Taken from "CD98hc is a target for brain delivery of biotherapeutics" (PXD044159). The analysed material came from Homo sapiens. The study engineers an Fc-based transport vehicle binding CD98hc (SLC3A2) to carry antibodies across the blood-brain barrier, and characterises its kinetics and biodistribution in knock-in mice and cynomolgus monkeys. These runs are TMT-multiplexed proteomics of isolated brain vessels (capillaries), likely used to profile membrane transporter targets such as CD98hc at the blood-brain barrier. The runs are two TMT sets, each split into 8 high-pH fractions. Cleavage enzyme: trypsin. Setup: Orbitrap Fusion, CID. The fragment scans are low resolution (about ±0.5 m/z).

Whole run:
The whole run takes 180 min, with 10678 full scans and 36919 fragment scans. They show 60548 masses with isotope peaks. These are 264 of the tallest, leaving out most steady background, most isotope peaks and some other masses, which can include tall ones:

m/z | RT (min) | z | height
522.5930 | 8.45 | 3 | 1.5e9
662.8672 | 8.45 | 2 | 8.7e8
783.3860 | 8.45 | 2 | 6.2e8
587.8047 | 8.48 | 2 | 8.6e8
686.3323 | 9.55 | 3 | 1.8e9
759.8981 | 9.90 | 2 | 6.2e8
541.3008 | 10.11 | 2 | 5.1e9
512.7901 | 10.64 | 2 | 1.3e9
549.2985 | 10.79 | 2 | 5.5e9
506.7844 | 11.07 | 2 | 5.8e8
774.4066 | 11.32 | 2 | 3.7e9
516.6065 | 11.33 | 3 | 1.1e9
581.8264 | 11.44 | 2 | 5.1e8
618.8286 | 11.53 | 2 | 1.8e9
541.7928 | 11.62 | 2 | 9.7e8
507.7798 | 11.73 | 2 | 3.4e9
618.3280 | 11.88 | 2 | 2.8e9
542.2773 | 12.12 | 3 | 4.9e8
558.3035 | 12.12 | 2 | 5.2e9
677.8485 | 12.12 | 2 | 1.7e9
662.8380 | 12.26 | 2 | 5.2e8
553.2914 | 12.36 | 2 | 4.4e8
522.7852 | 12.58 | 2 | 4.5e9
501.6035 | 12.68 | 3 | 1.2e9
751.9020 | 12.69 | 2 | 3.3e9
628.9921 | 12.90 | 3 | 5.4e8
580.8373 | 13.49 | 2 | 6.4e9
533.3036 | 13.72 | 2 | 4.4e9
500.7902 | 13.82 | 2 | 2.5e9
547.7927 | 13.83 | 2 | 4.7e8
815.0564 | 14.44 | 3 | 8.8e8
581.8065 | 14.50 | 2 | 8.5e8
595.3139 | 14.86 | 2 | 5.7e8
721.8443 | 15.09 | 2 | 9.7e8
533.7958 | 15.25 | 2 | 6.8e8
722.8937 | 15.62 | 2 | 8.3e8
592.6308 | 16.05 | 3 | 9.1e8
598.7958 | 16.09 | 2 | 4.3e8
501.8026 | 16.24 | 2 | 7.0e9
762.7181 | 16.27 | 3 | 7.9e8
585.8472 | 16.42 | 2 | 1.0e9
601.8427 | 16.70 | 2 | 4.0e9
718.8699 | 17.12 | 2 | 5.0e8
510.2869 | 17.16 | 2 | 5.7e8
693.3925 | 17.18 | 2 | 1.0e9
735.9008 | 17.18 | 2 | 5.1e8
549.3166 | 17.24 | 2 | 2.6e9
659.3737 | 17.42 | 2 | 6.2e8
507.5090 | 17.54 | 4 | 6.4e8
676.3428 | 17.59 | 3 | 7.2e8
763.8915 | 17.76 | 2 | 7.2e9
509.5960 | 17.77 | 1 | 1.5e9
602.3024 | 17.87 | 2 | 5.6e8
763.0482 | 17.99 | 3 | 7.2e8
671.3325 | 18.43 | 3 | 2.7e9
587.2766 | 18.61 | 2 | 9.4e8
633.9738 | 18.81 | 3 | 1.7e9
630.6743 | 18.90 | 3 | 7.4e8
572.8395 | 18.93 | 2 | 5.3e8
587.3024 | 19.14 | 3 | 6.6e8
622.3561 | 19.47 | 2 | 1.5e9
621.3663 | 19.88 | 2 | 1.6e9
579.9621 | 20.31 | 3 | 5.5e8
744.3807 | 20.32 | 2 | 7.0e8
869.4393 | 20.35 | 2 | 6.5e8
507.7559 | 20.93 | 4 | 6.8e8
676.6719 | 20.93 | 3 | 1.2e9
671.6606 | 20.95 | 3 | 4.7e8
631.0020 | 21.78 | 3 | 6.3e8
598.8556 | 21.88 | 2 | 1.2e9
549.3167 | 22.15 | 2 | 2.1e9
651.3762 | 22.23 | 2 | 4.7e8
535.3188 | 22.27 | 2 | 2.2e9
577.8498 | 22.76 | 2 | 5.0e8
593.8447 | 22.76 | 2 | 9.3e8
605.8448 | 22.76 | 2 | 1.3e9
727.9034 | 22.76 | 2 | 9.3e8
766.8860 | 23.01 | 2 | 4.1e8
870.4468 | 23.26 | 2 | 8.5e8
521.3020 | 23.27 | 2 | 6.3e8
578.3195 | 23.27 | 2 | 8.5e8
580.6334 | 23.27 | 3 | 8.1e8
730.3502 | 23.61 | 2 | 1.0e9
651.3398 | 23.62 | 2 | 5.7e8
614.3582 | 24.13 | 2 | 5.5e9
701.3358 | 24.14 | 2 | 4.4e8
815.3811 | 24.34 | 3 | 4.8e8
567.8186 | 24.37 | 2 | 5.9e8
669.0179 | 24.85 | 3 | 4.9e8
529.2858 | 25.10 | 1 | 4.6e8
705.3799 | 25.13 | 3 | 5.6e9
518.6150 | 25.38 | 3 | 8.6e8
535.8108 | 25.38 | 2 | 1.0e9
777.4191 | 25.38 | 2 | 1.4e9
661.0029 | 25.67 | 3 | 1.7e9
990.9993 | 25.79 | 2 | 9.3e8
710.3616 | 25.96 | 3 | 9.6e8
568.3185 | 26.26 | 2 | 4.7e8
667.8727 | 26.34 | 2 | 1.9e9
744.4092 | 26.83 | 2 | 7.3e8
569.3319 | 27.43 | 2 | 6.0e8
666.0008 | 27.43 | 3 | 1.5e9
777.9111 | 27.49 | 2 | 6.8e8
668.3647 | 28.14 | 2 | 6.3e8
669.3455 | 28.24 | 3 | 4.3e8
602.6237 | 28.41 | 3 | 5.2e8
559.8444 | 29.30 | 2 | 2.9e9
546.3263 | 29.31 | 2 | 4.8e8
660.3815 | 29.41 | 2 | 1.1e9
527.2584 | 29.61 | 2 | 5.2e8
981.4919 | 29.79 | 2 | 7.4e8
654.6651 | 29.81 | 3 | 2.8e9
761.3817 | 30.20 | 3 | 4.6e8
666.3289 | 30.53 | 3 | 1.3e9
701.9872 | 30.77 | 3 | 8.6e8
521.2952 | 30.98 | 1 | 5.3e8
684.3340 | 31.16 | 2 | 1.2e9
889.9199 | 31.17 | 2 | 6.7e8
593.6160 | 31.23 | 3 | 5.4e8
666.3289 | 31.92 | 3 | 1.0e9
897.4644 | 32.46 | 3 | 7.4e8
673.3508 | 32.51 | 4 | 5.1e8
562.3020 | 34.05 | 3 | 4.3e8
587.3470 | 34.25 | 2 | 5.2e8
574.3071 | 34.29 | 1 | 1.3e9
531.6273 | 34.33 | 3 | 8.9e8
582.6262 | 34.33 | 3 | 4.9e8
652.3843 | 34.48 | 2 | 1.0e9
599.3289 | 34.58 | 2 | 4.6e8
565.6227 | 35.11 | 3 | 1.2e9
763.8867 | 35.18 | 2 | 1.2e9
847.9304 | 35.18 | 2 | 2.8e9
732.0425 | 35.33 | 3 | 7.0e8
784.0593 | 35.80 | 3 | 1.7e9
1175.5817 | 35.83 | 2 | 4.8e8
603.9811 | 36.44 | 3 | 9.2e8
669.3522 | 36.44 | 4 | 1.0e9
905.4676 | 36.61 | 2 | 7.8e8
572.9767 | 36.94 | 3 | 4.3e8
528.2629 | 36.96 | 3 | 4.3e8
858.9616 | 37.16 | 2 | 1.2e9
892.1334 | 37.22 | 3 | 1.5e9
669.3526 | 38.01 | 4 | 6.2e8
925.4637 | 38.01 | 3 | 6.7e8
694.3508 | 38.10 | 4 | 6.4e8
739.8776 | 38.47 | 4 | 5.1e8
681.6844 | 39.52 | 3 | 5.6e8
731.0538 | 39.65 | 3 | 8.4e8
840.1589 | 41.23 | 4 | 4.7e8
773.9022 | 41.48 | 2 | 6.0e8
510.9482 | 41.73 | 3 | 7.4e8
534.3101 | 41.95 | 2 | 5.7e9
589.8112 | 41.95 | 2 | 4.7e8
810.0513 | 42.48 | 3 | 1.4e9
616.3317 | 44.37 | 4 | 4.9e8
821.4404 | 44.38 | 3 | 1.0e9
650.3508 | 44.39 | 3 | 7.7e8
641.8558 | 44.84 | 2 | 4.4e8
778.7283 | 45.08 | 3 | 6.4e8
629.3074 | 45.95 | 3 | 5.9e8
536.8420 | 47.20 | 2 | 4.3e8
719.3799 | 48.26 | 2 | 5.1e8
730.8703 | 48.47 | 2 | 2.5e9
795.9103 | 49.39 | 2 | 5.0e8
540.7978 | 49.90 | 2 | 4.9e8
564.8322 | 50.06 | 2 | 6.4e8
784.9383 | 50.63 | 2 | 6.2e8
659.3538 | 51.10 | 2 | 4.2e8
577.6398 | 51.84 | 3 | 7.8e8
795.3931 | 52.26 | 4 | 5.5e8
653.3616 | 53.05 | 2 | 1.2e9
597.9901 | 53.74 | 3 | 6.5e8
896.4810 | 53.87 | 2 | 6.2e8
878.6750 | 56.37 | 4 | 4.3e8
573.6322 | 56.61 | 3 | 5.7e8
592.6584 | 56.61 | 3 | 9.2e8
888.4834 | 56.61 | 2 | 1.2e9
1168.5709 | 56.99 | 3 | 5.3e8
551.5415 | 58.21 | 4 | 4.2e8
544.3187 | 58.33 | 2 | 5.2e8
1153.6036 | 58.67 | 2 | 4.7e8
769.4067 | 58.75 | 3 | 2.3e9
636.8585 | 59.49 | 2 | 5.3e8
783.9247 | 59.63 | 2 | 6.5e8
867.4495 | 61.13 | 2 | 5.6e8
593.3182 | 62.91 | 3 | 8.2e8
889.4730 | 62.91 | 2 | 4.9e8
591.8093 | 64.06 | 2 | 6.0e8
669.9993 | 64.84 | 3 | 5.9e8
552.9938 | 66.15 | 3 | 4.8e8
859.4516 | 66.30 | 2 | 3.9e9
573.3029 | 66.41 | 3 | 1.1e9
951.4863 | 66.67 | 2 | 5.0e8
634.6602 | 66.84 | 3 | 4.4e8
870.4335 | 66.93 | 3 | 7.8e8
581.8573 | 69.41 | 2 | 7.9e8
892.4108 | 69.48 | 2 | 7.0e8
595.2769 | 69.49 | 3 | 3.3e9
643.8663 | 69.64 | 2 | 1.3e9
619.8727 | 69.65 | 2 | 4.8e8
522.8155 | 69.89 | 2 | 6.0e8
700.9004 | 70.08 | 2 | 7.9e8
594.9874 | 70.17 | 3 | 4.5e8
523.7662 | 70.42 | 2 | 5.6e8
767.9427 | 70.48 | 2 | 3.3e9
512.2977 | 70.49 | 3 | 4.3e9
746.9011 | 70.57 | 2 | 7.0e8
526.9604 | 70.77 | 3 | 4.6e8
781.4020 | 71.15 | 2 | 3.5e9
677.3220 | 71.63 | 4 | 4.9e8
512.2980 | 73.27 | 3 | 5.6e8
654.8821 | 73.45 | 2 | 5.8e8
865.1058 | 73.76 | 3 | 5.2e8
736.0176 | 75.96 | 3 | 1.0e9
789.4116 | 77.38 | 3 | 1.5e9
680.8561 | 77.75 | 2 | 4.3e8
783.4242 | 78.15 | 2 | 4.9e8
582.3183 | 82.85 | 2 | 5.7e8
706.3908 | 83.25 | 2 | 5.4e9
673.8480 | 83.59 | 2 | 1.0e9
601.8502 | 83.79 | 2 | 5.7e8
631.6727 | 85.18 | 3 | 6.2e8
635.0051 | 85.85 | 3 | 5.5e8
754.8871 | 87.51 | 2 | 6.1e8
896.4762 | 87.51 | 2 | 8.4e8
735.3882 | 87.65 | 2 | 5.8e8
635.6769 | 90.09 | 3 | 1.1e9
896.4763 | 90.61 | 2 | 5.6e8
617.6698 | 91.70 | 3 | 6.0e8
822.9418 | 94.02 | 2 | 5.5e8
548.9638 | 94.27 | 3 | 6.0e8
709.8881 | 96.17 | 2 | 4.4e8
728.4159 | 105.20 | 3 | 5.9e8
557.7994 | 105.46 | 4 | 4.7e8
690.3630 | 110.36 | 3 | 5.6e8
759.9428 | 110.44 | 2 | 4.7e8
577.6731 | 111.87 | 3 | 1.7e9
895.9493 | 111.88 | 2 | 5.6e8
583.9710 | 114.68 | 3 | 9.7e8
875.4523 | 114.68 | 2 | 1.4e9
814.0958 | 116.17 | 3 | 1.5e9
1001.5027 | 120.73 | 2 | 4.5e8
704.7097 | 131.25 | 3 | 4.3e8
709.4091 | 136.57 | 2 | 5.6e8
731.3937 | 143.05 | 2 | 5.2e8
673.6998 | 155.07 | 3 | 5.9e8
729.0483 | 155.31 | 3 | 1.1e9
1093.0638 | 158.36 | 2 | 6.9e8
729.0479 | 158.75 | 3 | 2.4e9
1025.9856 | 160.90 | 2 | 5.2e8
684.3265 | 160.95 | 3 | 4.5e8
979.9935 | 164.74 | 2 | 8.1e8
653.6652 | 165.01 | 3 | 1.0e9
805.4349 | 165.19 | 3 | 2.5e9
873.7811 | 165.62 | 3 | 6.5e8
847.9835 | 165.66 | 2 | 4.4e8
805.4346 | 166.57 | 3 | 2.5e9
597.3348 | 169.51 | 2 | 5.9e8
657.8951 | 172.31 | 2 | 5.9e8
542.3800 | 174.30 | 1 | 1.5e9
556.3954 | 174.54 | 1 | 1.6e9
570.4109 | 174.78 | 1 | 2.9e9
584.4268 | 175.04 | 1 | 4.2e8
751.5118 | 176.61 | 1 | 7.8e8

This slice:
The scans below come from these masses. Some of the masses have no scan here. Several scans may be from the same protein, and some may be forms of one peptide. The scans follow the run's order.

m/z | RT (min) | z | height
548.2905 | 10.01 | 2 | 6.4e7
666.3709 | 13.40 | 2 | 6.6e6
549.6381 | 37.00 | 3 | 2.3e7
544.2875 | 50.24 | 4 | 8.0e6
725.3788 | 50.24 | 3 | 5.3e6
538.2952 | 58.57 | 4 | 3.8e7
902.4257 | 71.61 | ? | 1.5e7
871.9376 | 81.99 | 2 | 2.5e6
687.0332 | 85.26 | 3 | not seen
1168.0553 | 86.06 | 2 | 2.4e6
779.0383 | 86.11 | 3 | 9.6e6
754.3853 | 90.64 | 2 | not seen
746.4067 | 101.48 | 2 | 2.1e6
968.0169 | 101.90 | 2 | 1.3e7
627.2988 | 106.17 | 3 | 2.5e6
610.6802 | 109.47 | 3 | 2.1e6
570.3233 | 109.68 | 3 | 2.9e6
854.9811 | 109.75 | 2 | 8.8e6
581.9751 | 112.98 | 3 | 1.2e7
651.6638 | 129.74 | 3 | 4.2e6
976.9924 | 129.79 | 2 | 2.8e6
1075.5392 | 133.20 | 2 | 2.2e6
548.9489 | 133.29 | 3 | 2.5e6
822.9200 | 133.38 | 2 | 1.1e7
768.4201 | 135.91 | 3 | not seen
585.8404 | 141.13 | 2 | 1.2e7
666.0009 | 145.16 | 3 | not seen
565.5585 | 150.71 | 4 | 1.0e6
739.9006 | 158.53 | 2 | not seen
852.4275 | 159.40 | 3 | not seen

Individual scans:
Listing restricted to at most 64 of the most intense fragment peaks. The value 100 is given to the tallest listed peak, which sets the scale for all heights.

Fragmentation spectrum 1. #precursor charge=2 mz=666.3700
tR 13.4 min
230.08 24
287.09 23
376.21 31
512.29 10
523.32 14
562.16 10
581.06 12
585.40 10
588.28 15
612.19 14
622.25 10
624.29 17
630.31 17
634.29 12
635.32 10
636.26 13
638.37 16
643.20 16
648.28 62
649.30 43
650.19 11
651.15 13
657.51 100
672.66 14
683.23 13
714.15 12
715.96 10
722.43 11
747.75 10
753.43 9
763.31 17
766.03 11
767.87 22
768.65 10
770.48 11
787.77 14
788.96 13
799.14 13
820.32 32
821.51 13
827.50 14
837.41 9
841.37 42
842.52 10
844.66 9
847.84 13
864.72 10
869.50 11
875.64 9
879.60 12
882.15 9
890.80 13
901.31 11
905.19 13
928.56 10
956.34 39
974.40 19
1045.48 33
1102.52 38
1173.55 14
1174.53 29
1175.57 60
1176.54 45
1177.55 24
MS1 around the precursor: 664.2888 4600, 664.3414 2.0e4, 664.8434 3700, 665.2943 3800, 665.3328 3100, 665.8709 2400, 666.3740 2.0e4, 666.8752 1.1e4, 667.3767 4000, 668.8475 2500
Rank 1: (tmt)-GPQGNSGEK(tmt)
Certainty: 99%
Protein: Collagen alpha-1(XVI) chain (COL16A1, Q07092)
Marked peaks:
| m/z | ion |
|---|---|
| 657.51 | prec-H2O^2 |
| 649.30 | y4 |
| 956.34 | b8 |
| 1045.48 | y8 |
| 820.32 | y6 |
| 376.21 | y1 |
| 287.09 | b1 |
| 763.31 | y5 |
| 523.32 | y8^2 |
| 683.23 | b5 |
| 821.51 | y6+i |
| 650.19 | y4+i |
| 562.16 | y3 |
| 512.29 | b3 |

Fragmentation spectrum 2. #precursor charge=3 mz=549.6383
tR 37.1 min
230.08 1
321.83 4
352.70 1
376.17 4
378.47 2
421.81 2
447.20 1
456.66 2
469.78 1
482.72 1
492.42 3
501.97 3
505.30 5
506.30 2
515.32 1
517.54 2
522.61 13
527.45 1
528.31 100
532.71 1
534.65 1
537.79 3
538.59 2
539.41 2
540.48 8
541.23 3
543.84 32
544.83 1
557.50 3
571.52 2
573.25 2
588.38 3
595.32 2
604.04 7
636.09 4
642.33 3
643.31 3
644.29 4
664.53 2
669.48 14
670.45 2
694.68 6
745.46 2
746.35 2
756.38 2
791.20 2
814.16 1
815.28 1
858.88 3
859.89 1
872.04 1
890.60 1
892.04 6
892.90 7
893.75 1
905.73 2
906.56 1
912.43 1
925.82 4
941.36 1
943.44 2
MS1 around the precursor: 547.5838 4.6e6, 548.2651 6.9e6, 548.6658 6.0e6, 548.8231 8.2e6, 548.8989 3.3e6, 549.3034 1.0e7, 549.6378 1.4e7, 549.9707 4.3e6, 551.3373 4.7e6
Rank 1: not identified

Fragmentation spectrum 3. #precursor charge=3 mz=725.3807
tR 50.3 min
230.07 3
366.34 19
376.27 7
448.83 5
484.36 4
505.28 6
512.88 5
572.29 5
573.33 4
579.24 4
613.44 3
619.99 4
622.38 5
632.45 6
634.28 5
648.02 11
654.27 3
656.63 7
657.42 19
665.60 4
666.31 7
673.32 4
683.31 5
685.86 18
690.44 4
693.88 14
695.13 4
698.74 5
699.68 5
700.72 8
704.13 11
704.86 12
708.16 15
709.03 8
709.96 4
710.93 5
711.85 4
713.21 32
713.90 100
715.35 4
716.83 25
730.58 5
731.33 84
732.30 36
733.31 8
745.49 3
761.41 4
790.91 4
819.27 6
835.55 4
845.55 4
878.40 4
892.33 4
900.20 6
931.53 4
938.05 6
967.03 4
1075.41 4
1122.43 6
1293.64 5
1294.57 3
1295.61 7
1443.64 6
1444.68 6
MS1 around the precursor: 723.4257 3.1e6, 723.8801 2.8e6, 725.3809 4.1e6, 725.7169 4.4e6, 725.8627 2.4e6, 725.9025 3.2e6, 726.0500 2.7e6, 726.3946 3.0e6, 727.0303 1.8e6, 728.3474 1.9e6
Rank 1: HVHPTTAPDVTSSLPEEK(tmt)
Certainty: 99%
Protein: Myosin phosphatase Rho-interacting protein (MPRIP, Q6WCQ1)
Marked peaks:
| m/z | ion |
|---|---|
| 731.33 | y4 |
| 732.30 | y4+i |
| 713.21 | b14-H2O^2 or y4-H2O |
| 366.34 | y4^2 |
| 376.27 | y1 |
| 1444.68 | b14+i |
| 900.20 | b17^2 |
| 505.28 | y2 |
| 1443.64 | b14 |
| 622.38 | b12^2 |
| 634.28 | y3 |
| 572.29 | b5 |
| 835.55 | b16^2 |
| 673.32 | b6 |
| 931.53 | y6 |

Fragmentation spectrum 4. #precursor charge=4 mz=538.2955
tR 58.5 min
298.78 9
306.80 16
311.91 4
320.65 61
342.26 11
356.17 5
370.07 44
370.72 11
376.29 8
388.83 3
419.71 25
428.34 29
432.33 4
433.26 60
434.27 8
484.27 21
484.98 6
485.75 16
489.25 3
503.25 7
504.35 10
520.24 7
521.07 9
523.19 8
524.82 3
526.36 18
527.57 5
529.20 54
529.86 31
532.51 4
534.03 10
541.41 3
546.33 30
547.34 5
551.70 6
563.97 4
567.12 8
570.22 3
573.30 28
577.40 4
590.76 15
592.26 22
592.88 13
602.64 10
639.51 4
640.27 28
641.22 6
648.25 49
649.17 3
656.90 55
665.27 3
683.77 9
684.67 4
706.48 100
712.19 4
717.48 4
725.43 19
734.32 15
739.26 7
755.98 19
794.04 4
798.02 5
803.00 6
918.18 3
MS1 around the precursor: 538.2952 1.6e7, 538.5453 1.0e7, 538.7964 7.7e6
Rank 1: (tmt)-DGTHVVENVDATHIGK(tmt)
Certainty: 99%
Protein: Coagulation factor XIII A chain (F13A1, P00488)
Marked peaks:
| m/z | ion |
|---|---|
| 706.48 | y11^2 |
| 320.65 | b4^2 |
| 433.26 | y2 |
| 656.90 | y10^2 |
| 648.25 | b10^2 |
| 370.07 | b5^2 |
| 546.33 | y3 |
| 428.34 | y6^2 |
| 640.27 | b4 |
| 419.71 | b6^2 |
| 592.26 | y9^2 |
| 484.27 | b7^2 |
| 725.43 | b12-H2O^2 |
| 755.98 | y12^2 |
| 485.75 | y7^2 |
| 734.32 | b12^2 |
| 590.76 | b9^2 |
| 342.26 | y4^2 |
| 504.35 | y12^3 |
| 534.03 | prec-H2O^4 |
| 683.77 | b11^2 |
| 434.27 | y2+i |
| 376.29 | y1 |
| 739.26 | b5 |
| 503.25 | b3 |
| 641.22 | b4+i |
| 803.00 | b13^2 |
| 547.34 | y3+i |
| 541.41 | b8^2 |

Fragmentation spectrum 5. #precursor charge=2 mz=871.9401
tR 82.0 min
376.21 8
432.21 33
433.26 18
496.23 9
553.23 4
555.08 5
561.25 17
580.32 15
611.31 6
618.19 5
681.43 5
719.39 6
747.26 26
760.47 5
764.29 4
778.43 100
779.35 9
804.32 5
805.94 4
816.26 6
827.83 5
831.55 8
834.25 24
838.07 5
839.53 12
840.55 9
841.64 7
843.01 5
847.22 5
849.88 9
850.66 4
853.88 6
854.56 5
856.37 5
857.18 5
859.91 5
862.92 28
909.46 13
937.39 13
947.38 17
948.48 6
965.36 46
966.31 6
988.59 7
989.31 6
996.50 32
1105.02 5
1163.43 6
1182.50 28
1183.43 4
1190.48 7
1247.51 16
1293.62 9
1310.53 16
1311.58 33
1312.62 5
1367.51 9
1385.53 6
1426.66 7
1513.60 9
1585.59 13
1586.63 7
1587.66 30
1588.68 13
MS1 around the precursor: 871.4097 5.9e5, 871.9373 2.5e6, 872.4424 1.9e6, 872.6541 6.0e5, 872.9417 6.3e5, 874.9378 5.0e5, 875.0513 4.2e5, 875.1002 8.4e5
Rank 1: (tmt)-SDEGESMPTFGK(tmt)
Certainty: 99%
Protein: Cell surface hyaluronidase CEMIP2 (CEMIP2, Q9UHN6)
Marked peaks:
| m/z | ion |
|---|---|
| 778.43 | y5 |
| 965.36 | b7 |
| 432.21 | b2 |
| 1311.58 | y10 |
| 996.50 | y7 |
| 862.92 | prec-H2O^2 |
| 1182.50 | y9 |
| 747.26 | b5 |
| 834.25 | b6 |
| 433.26 | y2 |
| 561.25 | b3 |
| 947.38 | b7-H2O |
| 1310.53 | b10 |
| 580.32 | y3 |
| 909.46 | y6 |
| 937.39 | a7 |
| 779.35 | y5+i |
| 1293.62 | y10-H2O |
| 1367.51 | b11 |
| 376.21 | y1 |
| 1426.66 | y11 |
| 816.26 | b6-H2O |
| 719.39 | a5 |
| 948.48 | b7-H2O+i |
| 1163.43 | b9 |
| 966.31 | b7+i |
| 618.19 | b4 |
| 760.47 | y5-H2O |
| 681.43 | y4 |
| 1312.62 | y10+i |
| 1183.43 | y9+i |

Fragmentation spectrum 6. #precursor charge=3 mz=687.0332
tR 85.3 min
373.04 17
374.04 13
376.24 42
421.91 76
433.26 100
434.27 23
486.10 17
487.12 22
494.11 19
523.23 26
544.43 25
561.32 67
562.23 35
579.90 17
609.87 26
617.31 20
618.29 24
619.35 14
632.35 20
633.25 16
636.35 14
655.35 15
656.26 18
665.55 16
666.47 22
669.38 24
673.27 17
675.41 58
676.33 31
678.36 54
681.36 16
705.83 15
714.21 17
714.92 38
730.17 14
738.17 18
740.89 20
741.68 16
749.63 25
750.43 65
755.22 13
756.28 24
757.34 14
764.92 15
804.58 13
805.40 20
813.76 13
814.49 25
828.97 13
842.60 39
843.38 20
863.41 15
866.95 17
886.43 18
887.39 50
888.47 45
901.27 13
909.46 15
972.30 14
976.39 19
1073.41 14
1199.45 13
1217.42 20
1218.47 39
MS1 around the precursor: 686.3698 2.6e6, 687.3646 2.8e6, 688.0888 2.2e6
Rank 1: TLLTGDGGGEATGSPLAQGK(tmt)
Certainty: 99%
Protein: Myosin phosphatase Rho-interacting protein (MPRIP, Q6WCQ1)
Marked peaks:
| m/z | ion |
|---|---|
| 433.26 | y2 |
| 421.91 | y6^2 |
| 561.32 | y3 |
| 376.24 | y1 |
| 842.60 | b19^2 or y6 |
| 434.27 | y2+i |
| 740.89 | b17-H2O^2 |
| 632.35 | y4 |
| 579.90 | y10^2 |
| 730.17 | y14^2 |
| 1073.41 | b12 |

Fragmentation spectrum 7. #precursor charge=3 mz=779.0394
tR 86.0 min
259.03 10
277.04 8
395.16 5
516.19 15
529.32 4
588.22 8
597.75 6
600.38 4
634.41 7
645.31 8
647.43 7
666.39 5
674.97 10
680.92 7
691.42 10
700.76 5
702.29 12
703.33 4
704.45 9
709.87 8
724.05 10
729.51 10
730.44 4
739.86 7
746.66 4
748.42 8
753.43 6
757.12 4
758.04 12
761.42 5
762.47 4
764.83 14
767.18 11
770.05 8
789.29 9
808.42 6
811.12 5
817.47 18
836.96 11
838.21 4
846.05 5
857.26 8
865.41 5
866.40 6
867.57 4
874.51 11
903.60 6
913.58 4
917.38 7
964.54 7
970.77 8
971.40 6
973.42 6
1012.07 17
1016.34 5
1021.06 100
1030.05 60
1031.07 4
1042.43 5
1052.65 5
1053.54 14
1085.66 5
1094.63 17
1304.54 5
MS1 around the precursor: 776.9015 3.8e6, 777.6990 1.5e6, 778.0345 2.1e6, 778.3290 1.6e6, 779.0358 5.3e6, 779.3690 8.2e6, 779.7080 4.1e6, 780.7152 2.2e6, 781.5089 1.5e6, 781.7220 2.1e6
Rank 1: (tmt)-LYQGGPGGGSGGGGSGASGGPTIEE
Certainty: 90%
Protein: Heat shock-related 70 kDa protein 2 (HSPA2, P54652)
Marked peaks:
| m/z | ion |
|---|---|
| 1021.06 | b23-H2O^2 |
| 1030.05 | b23^2 |
| 817.47 | b18^2 or a6 |
| 1094.63 | b24^2 |
| 764.83 | b17-H2O^2 |
| 702.29 | y7 |
| 874.51 | b20^2 or a7 |
| 836.96 | b19-H2O^2 |
| 729.51 | b16-H2O^2 |
| 259.03 | y2-H2O |
| 691.42 | b4 |
| 789.29 | y8 |
| 277.04 | y2 |
| 748.42 | b5 |
| 709.87 | b15^2 |
| 645.31 | y6 |
| 588.22 | y5 |
| 917.38 | y10 |
| 964.54 | b22-H2O^2 |
| 634.41 | b3 |
| 808.42 | b18-H2O^2 |
| 973.42 | b22^2 |
| 700.76 | b15-H2O^2 |
| 846.05 | b19^2 |
| 865.41 | b20-H2O^2 |
| 666.39 | b14^2 |
| 600.38 | b12-H2O^2 |
| 703.33 | y7+i |

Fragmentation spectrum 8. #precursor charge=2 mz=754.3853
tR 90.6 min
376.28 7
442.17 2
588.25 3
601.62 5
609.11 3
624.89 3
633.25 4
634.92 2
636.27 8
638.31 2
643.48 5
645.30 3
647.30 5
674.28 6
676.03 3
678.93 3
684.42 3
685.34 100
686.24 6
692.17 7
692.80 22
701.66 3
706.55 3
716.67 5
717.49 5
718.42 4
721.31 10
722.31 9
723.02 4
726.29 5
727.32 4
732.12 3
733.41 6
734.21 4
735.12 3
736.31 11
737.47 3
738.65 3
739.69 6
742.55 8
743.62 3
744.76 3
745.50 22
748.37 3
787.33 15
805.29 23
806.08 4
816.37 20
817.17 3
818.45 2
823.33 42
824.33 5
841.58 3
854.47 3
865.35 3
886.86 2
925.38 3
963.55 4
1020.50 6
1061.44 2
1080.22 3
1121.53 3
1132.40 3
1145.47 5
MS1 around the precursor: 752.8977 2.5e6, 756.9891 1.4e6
Rank 1: TLGDTGFMPPDK(tmt)
Certainty: 99%
Protein: Serine/threonine-protein phosphatase PGAM5, mitochondrial (PGAM5, Q96HS1)
Marked peaks:
| m/z | ion |
|---|---|
| 685.34 | y4 |
| 823.33 | b8 |
| 805.29 | b8-H2O |
| 745.50 | prec-H2O^2 |
| 816.37 | y5 |
| 376.28 | y1 |
| 686.24 | y4+i |
| 1020.50 | y7 |
| 674.28 | b7-H2O |
| 824.33 | b8+i |
| 963.55 | y6 |
| 1121.53 | y8 |
| 588.25 | y3 |
| 1132.40 | b11 |

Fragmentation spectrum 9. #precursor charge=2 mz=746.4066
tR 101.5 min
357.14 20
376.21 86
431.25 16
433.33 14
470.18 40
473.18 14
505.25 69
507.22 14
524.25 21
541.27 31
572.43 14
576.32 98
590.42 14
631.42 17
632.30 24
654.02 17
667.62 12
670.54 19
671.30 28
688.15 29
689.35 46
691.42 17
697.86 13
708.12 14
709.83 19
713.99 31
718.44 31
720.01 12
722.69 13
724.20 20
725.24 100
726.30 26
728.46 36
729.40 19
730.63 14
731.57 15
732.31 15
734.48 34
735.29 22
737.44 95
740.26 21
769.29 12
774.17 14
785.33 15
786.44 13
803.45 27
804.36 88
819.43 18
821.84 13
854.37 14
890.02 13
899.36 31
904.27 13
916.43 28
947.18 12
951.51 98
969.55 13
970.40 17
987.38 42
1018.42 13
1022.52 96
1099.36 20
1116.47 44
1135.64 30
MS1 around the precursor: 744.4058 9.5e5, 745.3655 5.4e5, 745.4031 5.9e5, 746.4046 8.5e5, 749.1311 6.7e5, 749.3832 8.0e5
Rank 1: NNQLAFDIAEK(tmt)
Certainty: 99%
Protein: [F-actin]-monooxygenase MICAL3 (MICAL3, Q7RTP6)
Marked peaks:
| m/z | ion |
|---|---|
| 951.51 | y6 |
| 576.32 | y3 |
| 1022.52 | y7 |
| 737.44 | prec-H2O^2 |
| 804.36 | y5 |
| 376.21 | y1 |
| 505.25 | y2 |
| 689.35 | y4 |
| 1116.47 | b10 |
| 987.38 | b9 |
| 470.18 | b4 |
| 899.36 | b8-NH3 |
| 541.27 | b5 |
| 1135.64 | y8 |
| 916.43 | b8 |
| 671.30 | b6-NH3 |
| 803.45 | b7 |
| 632.30 | y9^2 |
| 524.25 | b5-NH3 |
| 357.14 | b3 |
| 970.40 | b9-NH3 |
| 785.33 | b7-H2O |

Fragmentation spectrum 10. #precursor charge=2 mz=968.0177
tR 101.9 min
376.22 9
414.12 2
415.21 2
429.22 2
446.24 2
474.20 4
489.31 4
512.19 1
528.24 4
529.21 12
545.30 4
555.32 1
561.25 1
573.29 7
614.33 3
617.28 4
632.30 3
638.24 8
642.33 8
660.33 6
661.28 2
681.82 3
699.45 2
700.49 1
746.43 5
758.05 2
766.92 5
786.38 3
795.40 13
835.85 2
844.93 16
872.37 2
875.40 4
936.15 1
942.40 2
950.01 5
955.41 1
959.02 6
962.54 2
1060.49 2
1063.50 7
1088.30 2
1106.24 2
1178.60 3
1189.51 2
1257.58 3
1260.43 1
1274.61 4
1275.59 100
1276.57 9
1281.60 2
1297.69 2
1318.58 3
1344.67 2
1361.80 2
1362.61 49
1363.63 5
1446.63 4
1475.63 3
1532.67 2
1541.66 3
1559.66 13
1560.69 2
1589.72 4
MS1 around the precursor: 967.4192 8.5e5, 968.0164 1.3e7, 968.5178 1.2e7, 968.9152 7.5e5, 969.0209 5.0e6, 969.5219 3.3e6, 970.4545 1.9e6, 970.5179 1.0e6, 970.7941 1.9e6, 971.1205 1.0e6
Rank 1: VFVGGLSPDTSEEQIK(tmt)
Certainty: 99%
Protein: Heterogeneous nuclear ribonucleoprotein D-like (HNRNPDL, O14979)
Marked peaks:
| m/z | ion |
|---|---|
| 1275.59 | y9 |
| 1362.61 | y10 |
| 844.93 | y14^2 |
| 795.40 | y13^2 |
| 1559.66 | b15 |
| 376.22 | y1 |
| 1276.57 | y9+i |
| 642.33 | b7-H2O |
| 638.24 | y9^2 |
| 573.29 | b6 |
| 1063.50 | y7 |
| 959.02 | prec-H2O^2 |
| 660.33 | b7 |
| 746.43 | y4 |
| 1363.63 | y10+i |
| 766.92 | y12^2 |
| 617.28 | y3 |
| 545.30 | a6 |
| 875.40 | y5 |
| 1589.72 | y13 |
| 1446.63 | b14 |
| 489.31 | y2 |
| 681.82 | y10^2 |
| 1318.58 | b13 |
| 1475.63 | y11 |
| 632.30 | a7 |
| 786.38 | y13-H2O^2 |
| 1178.60 | y8 |
| 1541.66 | b15-H2O |
| 1257.58 | y9-H2O |
| 872.37 | b9 |
| 1189.51 | b12 |
| 962.54 | y6 |
| 661.28 | b7+i |
| 1532.67 | y12 |
| 1060.49 | b11 |
| 1560.69 | b15+i |
| 955.41 | b10-H2O |

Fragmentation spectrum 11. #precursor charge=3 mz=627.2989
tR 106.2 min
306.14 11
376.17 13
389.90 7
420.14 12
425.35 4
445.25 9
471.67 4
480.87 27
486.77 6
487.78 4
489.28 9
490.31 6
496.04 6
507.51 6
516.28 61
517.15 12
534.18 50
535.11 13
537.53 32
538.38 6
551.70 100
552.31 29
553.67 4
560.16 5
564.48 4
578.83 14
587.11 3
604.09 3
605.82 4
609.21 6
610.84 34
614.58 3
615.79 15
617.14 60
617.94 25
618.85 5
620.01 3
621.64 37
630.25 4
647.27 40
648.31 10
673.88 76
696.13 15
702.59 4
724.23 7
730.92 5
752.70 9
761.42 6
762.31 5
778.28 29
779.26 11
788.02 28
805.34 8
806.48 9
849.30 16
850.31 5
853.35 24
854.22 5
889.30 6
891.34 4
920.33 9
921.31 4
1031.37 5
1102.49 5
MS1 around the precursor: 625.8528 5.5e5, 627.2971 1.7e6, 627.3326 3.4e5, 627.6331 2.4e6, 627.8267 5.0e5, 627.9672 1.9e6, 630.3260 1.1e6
Rank 1: (tmt)-AEDASGEAAAMLNNMR
Certainty: 99%
Protein: Solute carrier family 12 member 5 (SLC12A5, Q9H2X9)
Marked peaks:
| m/z | ion |
|---|---|
| 551.70 | b10^2 |
| 673.88 | b12^2 |
| 516.28 | b9^2 |
| 617.14 | b11^2 |
| 534.18 | y4 |
| 647.27 | y5 |
| 621.64 | prec-H2O^3 |
| 778.28 | y6 |
| 788.02 | b14^2 |
| 480.87 | b8^2 |
| 853.35 | b15^2 |
| 849.30 | y7 |
| 535.11 | y4+i |
| 420.14 | y3 |
| 779.26 | y6+i |
| 306.14 | y2 |
| 648.31 | y5+i |
| 920.33 | y8 |
| 445.25 | b7^2 |
| 889.30 | b7 |
| 730.92 | b13^2 |
| 1102.49 | b10 |
| 850.31 | y7+i |
| 1031.37 | b9 |
| 471.67 | b8-H2O^2 |
| 630.25 | y5-NH3 |
| 921.31 | y8+i |

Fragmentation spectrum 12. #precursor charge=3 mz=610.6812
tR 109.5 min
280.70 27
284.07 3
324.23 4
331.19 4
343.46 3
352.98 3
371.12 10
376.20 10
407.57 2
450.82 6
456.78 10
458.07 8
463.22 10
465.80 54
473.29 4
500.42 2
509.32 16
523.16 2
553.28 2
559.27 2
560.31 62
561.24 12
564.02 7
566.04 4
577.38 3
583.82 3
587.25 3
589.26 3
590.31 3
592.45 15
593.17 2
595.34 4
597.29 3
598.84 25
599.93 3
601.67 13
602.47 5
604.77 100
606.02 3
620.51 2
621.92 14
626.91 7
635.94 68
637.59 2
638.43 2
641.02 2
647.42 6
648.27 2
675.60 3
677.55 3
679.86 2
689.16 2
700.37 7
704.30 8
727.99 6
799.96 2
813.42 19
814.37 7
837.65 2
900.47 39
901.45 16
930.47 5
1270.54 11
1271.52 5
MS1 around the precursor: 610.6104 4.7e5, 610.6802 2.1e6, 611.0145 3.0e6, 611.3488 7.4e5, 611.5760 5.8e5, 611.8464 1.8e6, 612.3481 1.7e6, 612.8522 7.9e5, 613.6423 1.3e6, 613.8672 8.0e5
Rank 1: (tmt)-IEEVLSPEGSPSK(tmt)
Certainty: 99%
Protein: Gamma-adducin (ADD3, Q9UEY8)
Marked peaks:
| m/z | ion |
|---|---|
| 604.77 | prec-H2O^3 |
| 635.94 | b10^2 |
| 560.31 | y3 |
| 465.80 | y7^2 |
| 900.47 | b6 |
| 280.70 | y3^2 |
| 813.42 | b5 |
| 509.32 | y8^2 |
| 901.45 | b6+i |
| 592.45 | b9^2 |
| 561.24 | y3+i |
| 1270.54 | b10 |
| 376.20 | y1 |
| 463.22 | y2 |
| 456.78 | y7-H2O^2 |
| 704.30 | y5 |
| 814.37 | b5+i |
| 700.37 | b4 |
| 450.82 | b6^2 |
| 727.99 | b12^2 |
| 647.42 | y4 |
| 1271.52 | b10+i |
| 930.47 | y7 |
| 324.23 | y4^2 |
| 648.27 | y4+i |
| 679.86 | y11^2 |

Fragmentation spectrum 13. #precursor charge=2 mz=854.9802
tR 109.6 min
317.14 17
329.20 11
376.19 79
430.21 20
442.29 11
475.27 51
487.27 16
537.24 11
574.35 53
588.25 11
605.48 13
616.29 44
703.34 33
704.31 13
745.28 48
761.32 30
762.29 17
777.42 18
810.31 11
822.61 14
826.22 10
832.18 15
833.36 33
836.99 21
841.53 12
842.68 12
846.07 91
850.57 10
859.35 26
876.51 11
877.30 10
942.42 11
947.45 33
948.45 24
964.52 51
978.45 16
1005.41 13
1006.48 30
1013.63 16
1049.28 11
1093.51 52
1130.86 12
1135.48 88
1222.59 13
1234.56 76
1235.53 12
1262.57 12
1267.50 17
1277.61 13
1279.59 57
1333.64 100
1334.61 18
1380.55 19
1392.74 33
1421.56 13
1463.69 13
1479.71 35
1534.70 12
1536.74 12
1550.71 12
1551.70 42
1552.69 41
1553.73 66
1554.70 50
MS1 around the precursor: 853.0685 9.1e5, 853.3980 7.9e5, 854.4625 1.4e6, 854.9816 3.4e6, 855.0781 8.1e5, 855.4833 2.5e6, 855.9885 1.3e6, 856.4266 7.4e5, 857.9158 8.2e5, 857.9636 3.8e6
Rank 1: (tmt)-SLGEENFEVVK(tmt)
Certainty: 99%
Protein: Matrilin-2 (MATN2, O00339)
Marked peaks:
| m/z | ion |
|---|---|
| 1333.64 | b10 |
| 846.07 | prec-H2O^2 |
| 1135.48 | b8 |
| 376.19 | y1 |
| 1234.56 | b9 |
| 1279.59 | y9 |
| 574.35 | y3 |
| 1093.51 | y7 |
| 475.27 | y2 |
| 964.52 | y6 |
| 745.28 | b5 |
| 616.29 | b4 |
| 1392.74 | y10 |
| 703.34 | y4 |
| 1006.48 | b7 |
| 859.35 | b6 |
| 430.21 | b2 |
| 1334.61 | b10+i |
| 317.14 | b1 |
| 487.27 | b3 |
| 978.45 | a7 |
| 1222.59 | y8 |
| 704.31 | y4+i |
| 1262.57 | y9-NH3 |
| 1235.53 | b9+i |
| 588.25 | a4 |
| 850.57 | y5 |

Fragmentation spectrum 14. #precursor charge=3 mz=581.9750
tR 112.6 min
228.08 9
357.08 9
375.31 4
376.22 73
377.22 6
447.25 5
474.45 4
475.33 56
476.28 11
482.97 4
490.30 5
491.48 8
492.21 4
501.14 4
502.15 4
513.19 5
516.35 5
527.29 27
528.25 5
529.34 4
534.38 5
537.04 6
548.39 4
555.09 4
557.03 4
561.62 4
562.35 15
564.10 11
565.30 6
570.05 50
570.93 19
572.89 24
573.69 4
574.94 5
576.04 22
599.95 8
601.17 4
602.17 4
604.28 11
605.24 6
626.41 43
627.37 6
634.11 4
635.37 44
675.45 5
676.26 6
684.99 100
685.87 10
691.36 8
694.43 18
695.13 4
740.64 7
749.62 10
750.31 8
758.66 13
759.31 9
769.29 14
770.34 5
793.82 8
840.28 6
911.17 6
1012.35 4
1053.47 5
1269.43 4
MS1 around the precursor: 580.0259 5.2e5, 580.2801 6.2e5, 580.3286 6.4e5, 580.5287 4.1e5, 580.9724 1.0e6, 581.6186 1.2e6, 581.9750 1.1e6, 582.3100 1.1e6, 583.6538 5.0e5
Rank 1: NLEPEWAAAASEVK(tmt)
Certainty: 99%
Protein: Protein disulfide-isomerase A6 (PDIA6, Q15084)
Marked peaks:
| m/z | ion |
|---|---|
| 684.99 | b13^2 |
| 376.22 | y1 |
| 475.33 | y2 |
| 635.37 | b12^2 |
| 626.41 | b12-H2O^2 |
| 527.29 | b10^2 |
| 576.04 | prec-H2O^3 |
| 694.43 | y11^2 |
| 769.29 | b6 |
| 758.66 | y12^2 |
| 604.28 | y3 |
| 476.28 | y2+i |
| 228.08 | b2 |
| 357.08 | b3 |
| 691.36 | y4 |
| 840.28 | b7 |
| 377.22 | y1+i |
| 770.34 | b6+i |
| 1053.47 | b10 |
| 447.25 | b8-H2O^2 |
| 1269.43 | b12 |

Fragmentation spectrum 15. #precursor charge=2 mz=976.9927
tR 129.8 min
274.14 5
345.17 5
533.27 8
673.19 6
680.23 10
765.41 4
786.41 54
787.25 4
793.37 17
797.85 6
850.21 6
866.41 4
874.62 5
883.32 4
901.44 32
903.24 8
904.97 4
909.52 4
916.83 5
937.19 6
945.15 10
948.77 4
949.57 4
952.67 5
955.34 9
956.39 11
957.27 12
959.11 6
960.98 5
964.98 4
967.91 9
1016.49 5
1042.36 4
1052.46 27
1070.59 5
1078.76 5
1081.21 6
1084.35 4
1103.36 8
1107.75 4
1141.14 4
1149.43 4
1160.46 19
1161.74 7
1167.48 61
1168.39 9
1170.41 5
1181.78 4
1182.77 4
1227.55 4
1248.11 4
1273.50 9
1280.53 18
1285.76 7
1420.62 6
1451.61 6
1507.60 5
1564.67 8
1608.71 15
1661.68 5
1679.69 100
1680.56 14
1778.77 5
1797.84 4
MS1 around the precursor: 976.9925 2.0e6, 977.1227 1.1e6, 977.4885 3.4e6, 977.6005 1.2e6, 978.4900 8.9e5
Rank 1: (tmt)-DTSFLGSDDIGNIDVR
Certainty: 99%
Protein: E3 SUMO-protein ligase RanBP2 (RANBP2, P49792)
Marked peaks:
| m/z | ion |
|---|---|
| 1679.69 | b14 |
| 1167.48 | b9 |
| 786.41 | y7 |
| 901.44 | y8 |
| 1052.46 | b8 |
| 1160.46 | y11 |
| 1280.53 | b10 |
| 793.37 | b5 |
| 1608.71 | y15 |
| 1680.56 | b14+i |
| 680.23 | b4 |
| 1168.39 | b9+i |
| 967.91 | prec-H2O^2 |
| 1273.50 | y12 |
| 1564.67 | b13 |
| 533.27 | b3 |
| 1103.36 | y10 |
| 1420.62 | y13 |
| 1451.61 | b12 |
| 673.19 | y6 |
| 1016.49 | y9 |
| 1661.68 | b14-H2O |
| 345.17 | b1 |
| 1778.77 | b15 |
| 1507.60 | y14 |
| 274.14 | y2 |
| 787.25 | y7+i |
| 883.32 | y8-H2O |
| 765.41 | a5 |
| 1149.43 | b9-H2O |
| 909.52 | a7 |

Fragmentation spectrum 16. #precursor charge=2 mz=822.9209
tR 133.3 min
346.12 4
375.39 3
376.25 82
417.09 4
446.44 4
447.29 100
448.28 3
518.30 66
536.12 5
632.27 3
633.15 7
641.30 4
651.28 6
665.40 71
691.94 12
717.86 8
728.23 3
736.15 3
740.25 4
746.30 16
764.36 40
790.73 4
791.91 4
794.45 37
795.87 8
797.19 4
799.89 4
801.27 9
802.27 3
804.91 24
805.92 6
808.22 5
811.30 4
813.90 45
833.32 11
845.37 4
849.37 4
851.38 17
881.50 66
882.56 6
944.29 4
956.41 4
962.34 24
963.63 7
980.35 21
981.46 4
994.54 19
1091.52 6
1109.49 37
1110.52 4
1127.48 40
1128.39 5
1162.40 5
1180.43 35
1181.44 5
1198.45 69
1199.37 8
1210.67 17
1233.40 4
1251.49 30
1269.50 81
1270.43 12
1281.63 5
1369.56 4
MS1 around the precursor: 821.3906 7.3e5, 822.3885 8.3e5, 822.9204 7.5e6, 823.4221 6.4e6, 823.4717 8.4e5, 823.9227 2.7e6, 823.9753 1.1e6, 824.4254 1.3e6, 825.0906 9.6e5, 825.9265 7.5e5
Rank 1: DFTATDLSEFAAK(tmt)
Certainty: 99%
Protein: 3-ketoacyl-CoA thiolase, mitochondrial (ACAA2, P42765)
Marked peaks:
| m/z | ion |
|---|---|
| 447.29 | y2 |
| 376.25 | y1 |
| 1269.50 | b12 |
| 665.40 | y4 |
| 1198.45 | b11 |
| 881.50 | y6 |
| 518.30 | y3 |
| 813.90 | prec-H2O^2 |
| 764.36 | b7 |
| 1127.48 | b10 |
| 794.45 | y5 |
| 1109.49 | y8 |
| 1180.43 | b11-H2O |
| 1251.49 | b12-H2O |
| 962.34 | b9-H2O |
| 980.35 | b9 |
| 994.54 | y7 |
| 1210.67 | y9 |
| 851.38 | b8 |
| 746.30 | b7-H2O |
| 691.94 | y11^2 |
| 1270.43 | b12+i |
| 833.32 | b8-H2O |
| 1199.37 | b11+i |
| 633.15 | b6-H2O |
| 651.28 | b6 |
| 882.56 | y6+i |
| 1091.52 | y8-H2O |
| 1181.44 | b11-H2O+i |
| 536.12 | b5 |
| 1281.63 | y10 |
| 1128.39 | b10+i |
| 417.09 | b4-H2O |
| 346.12 | b3-H2O |
| 1110.52 | y8+i |
| 981.46 | b9+i |
| 641.30 | y10^2 |
| 448.28 | y2+i |

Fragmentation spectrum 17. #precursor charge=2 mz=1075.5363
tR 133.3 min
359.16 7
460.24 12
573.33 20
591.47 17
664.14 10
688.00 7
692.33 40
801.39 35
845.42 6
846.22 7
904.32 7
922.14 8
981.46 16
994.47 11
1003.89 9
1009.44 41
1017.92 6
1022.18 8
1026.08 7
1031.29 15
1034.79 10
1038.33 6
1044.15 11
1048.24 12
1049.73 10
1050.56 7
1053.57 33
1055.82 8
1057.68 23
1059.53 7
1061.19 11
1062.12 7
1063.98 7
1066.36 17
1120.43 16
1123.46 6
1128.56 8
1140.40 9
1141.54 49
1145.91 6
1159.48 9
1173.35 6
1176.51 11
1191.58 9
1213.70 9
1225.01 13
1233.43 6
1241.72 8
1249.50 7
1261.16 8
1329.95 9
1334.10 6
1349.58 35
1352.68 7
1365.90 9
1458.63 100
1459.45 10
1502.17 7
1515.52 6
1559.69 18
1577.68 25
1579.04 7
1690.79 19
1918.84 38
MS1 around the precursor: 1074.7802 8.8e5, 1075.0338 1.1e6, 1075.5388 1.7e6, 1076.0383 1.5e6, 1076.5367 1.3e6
Rank 1: (tmt)-ETMTPGYPQDLDIIDGR
Certainty: 99%
Protein: Tensin-3 (TNS3, Q68CZ2)
Marked peaks:
| m/z | ion |
|---|---|
| 1458.63 | y13 |
| 1141.54 | y10 |
| 1009.44 | b7 |
| 692.33 | b4 |
| 1918.84 | b15 |
| 801.39 | y7 |
| 1349.58 | b10 |
| 1577.68 | b12 |
| 573.33 | y5 |
| 1690.79 | y15 or b13 |
| 1559.69 | y14 |
| 1066.36 | prec-H2O^2 |
| 981.46 | a7 |
| 460.24 | y4 or b2 |
| 1459.45 | y13+i |
| 359.16 | b1 |
| 1123.46 | y10-H2O |

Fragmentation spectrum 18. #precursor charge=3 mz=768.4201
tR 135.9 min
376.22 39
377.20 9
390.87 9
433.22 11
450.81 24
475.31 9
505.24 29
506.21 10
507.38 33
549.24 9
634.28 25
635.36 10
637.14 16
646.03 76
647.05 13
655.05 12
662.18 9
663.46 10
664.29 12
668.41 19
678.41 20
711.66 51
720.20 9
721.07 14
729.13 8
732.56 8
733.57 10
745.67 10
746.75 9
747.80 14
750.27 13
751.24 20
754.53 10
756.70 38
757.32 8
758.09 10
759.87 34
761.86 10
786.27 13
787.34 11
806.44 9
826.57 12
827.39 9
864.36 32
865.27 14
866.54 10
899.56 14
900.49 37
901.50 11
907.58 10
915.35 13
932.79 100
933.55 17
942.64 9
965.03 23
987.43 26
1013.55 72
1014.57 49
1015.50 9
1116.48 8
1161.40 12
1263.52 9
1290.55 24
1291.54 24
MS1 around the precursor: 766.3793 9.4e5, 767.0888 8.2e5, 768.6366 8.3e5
Rank 1: (tmt)-SEVQNLLPDTITEEEK(tmt)
Certainty: 90%
Protein: Serine/threonine-protein kinase SMG1 (SMG1, Q96Q15)
Marked peaks:
| m/z | ion |
|---|---|
| 646.03 | y9^2 |
| 1013.55 | b7 |
| 711.66 | b11-H2O^2 |
| 1014.57 | b7+i |
| 376.22 | y1 |
| 507.38 | b7^2 |
| 864.36 | y5 |
| 505.24 | y2 |
| 634.28 | y3 |
| 1291.54 | y9+i |
| 1290.55 | y9 |
| 865.27 | y5+i |
| 664.29 | b10^2 |
| 761.86 | b12-H2O^2 |
| 635.36 | y3+i |
| 506.21 | y2+i |
| 377.20 | y1+i |

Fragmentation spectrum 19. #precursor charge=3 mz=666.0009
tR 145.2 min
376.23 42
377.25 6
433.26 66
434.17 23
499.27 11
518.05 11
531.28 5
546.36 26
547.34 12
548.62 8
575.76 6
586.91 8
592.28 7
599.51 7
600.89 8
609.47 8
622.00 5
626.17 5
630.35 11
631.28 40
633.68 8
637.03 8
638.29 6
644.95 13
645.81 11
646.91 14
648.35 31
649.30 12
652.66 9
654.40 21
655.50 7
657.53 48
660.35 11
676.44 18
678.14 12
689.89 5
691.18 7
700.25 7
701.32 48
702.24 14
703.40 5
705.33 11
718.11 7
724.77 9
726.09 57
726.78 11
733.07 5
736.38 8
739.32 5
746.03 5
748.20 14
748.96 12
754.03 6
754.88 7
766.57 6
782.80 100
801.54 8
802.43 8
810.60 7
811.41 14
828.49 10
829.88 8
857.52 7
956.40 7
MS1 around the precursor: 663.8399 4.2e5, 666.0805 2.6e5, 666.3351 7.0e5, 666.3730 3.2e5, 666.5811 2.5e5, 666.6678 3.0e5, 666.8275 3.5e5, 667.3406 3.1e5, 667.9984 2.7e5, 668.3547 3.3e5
Rank 1: SNVDMDFEVENAVLGK(tmt)
Certainty: 70%
Alternative assignments: other - 30%
Protein: Coagulation factor XIII A chain (F13A1, P00488), if the peptide is right
Marked peaks:
| m/z | ion |
|---|---|
| 782.80 | b14^2 |
| 433.26 | y2 |
| 726.09 | b13^2 |
| 376.23 | y1 |
| 546.36 | y3 |
| 434.17 | y2+i |
| 676.44 | b12^2 |
| 660.35 | prec-H2O^3 |
| 377.25 | y1+i |

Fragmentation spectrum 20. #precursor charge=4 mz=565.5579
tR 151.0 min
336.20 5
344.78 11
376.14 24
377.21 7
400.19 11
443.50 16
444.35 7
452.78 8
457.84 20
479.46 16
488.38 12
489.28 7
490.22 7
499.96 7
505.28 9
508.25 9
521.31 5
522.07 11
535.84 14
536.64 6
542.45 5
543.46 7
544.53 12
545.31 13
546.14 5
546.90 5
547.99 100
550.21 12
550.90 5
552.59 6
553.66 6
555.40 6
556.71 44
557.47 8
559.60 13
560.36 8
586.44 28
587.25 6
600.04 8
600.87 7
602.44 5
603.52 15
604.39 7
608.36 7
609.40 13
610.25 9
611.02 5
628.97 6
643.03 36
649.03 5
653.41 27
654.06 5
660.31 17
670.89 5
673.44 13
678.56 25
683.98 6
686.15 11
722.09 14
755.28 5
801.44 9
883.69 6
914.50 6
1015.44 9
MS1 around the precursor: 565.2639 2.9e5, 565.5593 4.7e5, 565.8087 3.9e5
Rank 1: (tmt)-AIEEELQEIASEPTNK(tmt)
Certainty: 99%
Protein: Matrilin-2 (MATN2, O00339)
Marked peaks:
| m/z | ion |
|---|---|
| 643.03 | b9^2 |
| 586.44 | b8^2 |
| 678.56 | b10^2 |
| 376.14 | y1 |
| 722.09 | b11^2 |
| 545.31 | y8^2 |
| 673.44 | y10^2 |
| 609.40 | y9^2 |
| 488.38 | y7^2 |
| 344.78 | y4^2 |
| 801.44 | b5 |
| 452.78 | y6^2 |
| 377.21 | y1+i |
| 490.22 | y2 |
| 543.46 | b3 |
| 914.50 | b6 |

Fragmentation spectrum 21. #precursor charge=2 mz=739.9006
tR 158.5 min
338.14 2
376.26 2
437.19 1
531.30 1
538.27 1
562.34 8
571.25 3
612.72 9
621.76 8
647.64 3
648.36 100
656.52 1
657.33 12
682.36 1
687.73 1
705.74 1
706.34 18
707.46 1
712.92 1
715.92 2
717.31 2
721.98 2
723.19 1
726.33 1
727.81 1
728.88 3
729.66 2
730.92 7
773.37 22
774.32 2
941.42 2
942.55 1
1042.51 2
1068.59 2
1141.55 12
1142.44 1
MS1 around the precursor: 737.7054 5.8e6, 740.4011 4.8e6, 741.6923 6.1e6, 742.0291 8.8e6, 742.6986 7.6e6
Rank 1: (tmt)-SDVEIPATVTAF
Certainty: 90%
Protein: Gamma-adducin (ADD3, Q9UEY8)
Marked peaks:
| m/z | ion |
|---|---|
| 773.37 | b5 |
| 706.34 | y7 |
| 1141.55 | b9 |
| 730.92 | prec-H2O^2 |
| 941.42 | b7 |
| 338.14 | y3 |
| 774.32 | b5+i |
| 1042.51 | b8 |
| 707.46 | y7+i |
| 437.19 | y4 |
| 1142.44 | b9+i |
| 942.55 | b7+i |
| 538.27 | y5 |

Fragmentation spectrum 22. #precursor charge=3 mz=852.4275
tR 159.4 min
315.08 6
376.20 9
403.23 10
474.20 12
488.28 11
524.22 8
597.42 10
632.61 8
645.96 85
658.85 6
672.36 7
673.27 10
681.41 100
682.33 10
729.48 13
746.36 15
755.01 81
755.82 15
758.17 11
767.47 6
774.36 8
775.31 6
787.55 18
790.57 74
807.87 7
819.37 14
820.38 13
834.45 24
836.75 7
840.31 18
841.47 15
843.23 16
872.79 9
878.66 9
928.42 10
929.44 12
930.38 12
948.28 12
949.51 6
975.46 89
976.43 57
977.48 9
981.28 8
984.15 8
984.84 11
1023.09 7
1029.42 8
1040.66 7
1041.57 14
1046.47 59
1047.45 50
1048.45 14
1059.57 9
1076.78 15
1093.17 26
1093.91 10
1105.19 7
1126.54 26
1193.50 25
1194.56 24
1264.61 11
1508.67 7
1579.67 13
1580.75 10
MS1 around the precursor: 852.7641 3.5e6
Rank 1: (tmt)-DM(ox)DLVEVNEAFAPQYLAVER at M+1
Certainty: 90%
Protein: 3-ketoacyl-CoA thiolase, mitochondrial (ACAA2, P42765)
Marked peaks:
| m/z | ion |
|---|---|
| 681.41 | b10^2 |
| 975.46 | y8 |
| 645.96 | b9^2 |
| 755.01 | b11^2 |
| 790.57 | b12^2 |
| 1046.47 | y9 |
| 976.43 | y8+i |
| 1126.54 | b18^2 |
| 1193.50 | y10 |
| 1194.56 | y10+i |
| 1076.78 | b17^2 |
| 819.37 | b5 |
| 1579.67 | b12 |
| 948.28 | b6 |
| 474.20 | y4 |
| 488.28 | y8^2 |
| 1264.61 | y11 |
| 984.84 | b15^2 |
| 403.23 | y3 |
| 597.42 | y10^2 |
| 1580.75 | b12+i |
| 1029.42 | b7-H2O or y9-NH3 |
| 632.61 | y11^2 |
| 1508.67 | b11 |
| 672.36 | b10-H2O^2 |
| 1023.09 | y18-H2O^2 |

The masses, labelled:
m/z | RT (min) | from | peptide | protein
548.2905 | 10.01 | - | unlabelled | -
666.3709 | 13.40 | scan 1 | (tmt)-GPQGNSGEK(tmt) | COL16A1
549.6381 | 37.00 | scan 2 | unlabelled | -
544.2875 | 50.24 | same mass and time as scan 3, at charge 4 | HVHPTTAPDVTSSLPEEK(tmt) | MPRIP
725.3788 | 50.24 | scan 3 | HVHPTTAPDVTSSLPEEK(tmt) | MPRIP
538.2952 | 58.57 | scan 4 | (tmt)-DGTHVVENVDATHIGK(tmt) | F13A1
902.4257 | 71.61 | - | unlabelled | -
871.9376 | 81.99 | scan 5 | (tmt)-SDEGESMPTFGK(tmt) | CEMIP2
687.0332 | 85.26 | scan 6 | TLLTGDGGGEATGSPLAQGK(tmt) | MPRIP
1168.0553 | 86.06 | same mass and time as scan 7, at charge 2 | (tmt)-LYQGGPGGGSGGGGSGASGGPTIEE | HSPA2
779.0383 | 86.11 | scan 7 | (tmt)-LYQGGPGGGSGGGGSGASGGPTIEE | HSPA2
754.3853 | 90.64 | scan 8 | TLGDTGFMPPDK(tmt) | PGAM5
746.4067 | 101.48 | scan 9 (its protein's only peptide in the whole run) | NNQLAFDIAEK(tmt) | MICAL3 (rests on one peptide)
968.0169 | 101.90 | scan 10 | VFVGGLSPDTSEEQIK(tmt) | HNRNPDL
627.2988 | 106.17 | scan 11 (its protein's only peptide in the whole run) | (tmt)-AEDASGEAAAMLNNMR | SLC12A5 (rests on one peptide)
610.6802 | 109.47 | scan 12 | (tmt)-IEEVLSPEGSPSK(tmt) | ADD3
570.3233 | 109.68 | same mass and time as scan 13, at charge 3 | (tmt)-SLGEENFEVVK(tmt) | MATN2
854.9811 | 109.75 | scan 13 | (tmt)-SLGEENFEVVK(tmt) | MATN2
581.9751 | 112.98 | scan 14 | NLEPEWAAAASEVK(tmt) | PDIA6
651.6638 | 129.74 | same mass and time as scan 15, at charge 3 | (tmt)-DTSFLGSDDIGNIDVR | RANBP2
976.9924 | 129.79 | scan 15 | (tmt)-DTSFLGSDDIGNIDVR | RANBP2
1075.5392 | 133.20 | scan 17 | (tmt)-ETMTPGYPQDLDIIDGR | TNS3
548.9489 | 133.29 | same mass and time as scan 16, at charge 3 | DFTATDLSEFAAK(tmt) | ACAA2
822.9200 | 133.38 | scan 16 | DFTATDLSEFAAK(tmt) | ACAA2
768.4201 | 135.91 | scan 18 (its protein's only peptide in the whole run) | (tmt)-SEVQNLLPDTITEEEK(tmt) | SMG1 (rests on one peptide)
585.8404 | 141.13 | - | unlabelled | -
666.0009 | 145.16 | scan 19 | SNVDMDFEVENAVLGK(tmt) (uncertain) | F13A1, if the peptide is right
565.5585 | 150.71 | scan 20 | (tmt)-AIEEELQEIASEPTNK(tmt) | MATN2
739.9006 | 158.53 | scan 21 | (tmt)-SDVEIPATVTAF | ADD3
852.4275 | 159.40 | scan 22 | (tmt)-DM(ox)DLVEVNEAFAPQYLAVER at M+1 | ACAA2

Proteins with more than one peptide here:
- Scans 3 and 6: 2 peptides of Myosin phosphatase Rho-interacting protein (MPRIP, Q6WCQ1). These scans cover residues 481-498 and 878-897 of its 1025 residues.
- Scans 12 and 21: 2 peptides of Gamma-adducin (ADD3, Q9UEY8). These scans cover residues 402-413 and 668-680 of its 706 residues.
- Scans 13 and 20: 2 peptides of Matrilin-2 (MATN2, O00339). These scans cover residues 665-675 and 797-812 of its 956 residues.
- Scans 16 and 22: 2 peptides of 3-ketoacyl-CoA thiolase, mitochondrial (ACAA2, P42765). These scans cover residues 26-38 and 313-332 of its 397 residues.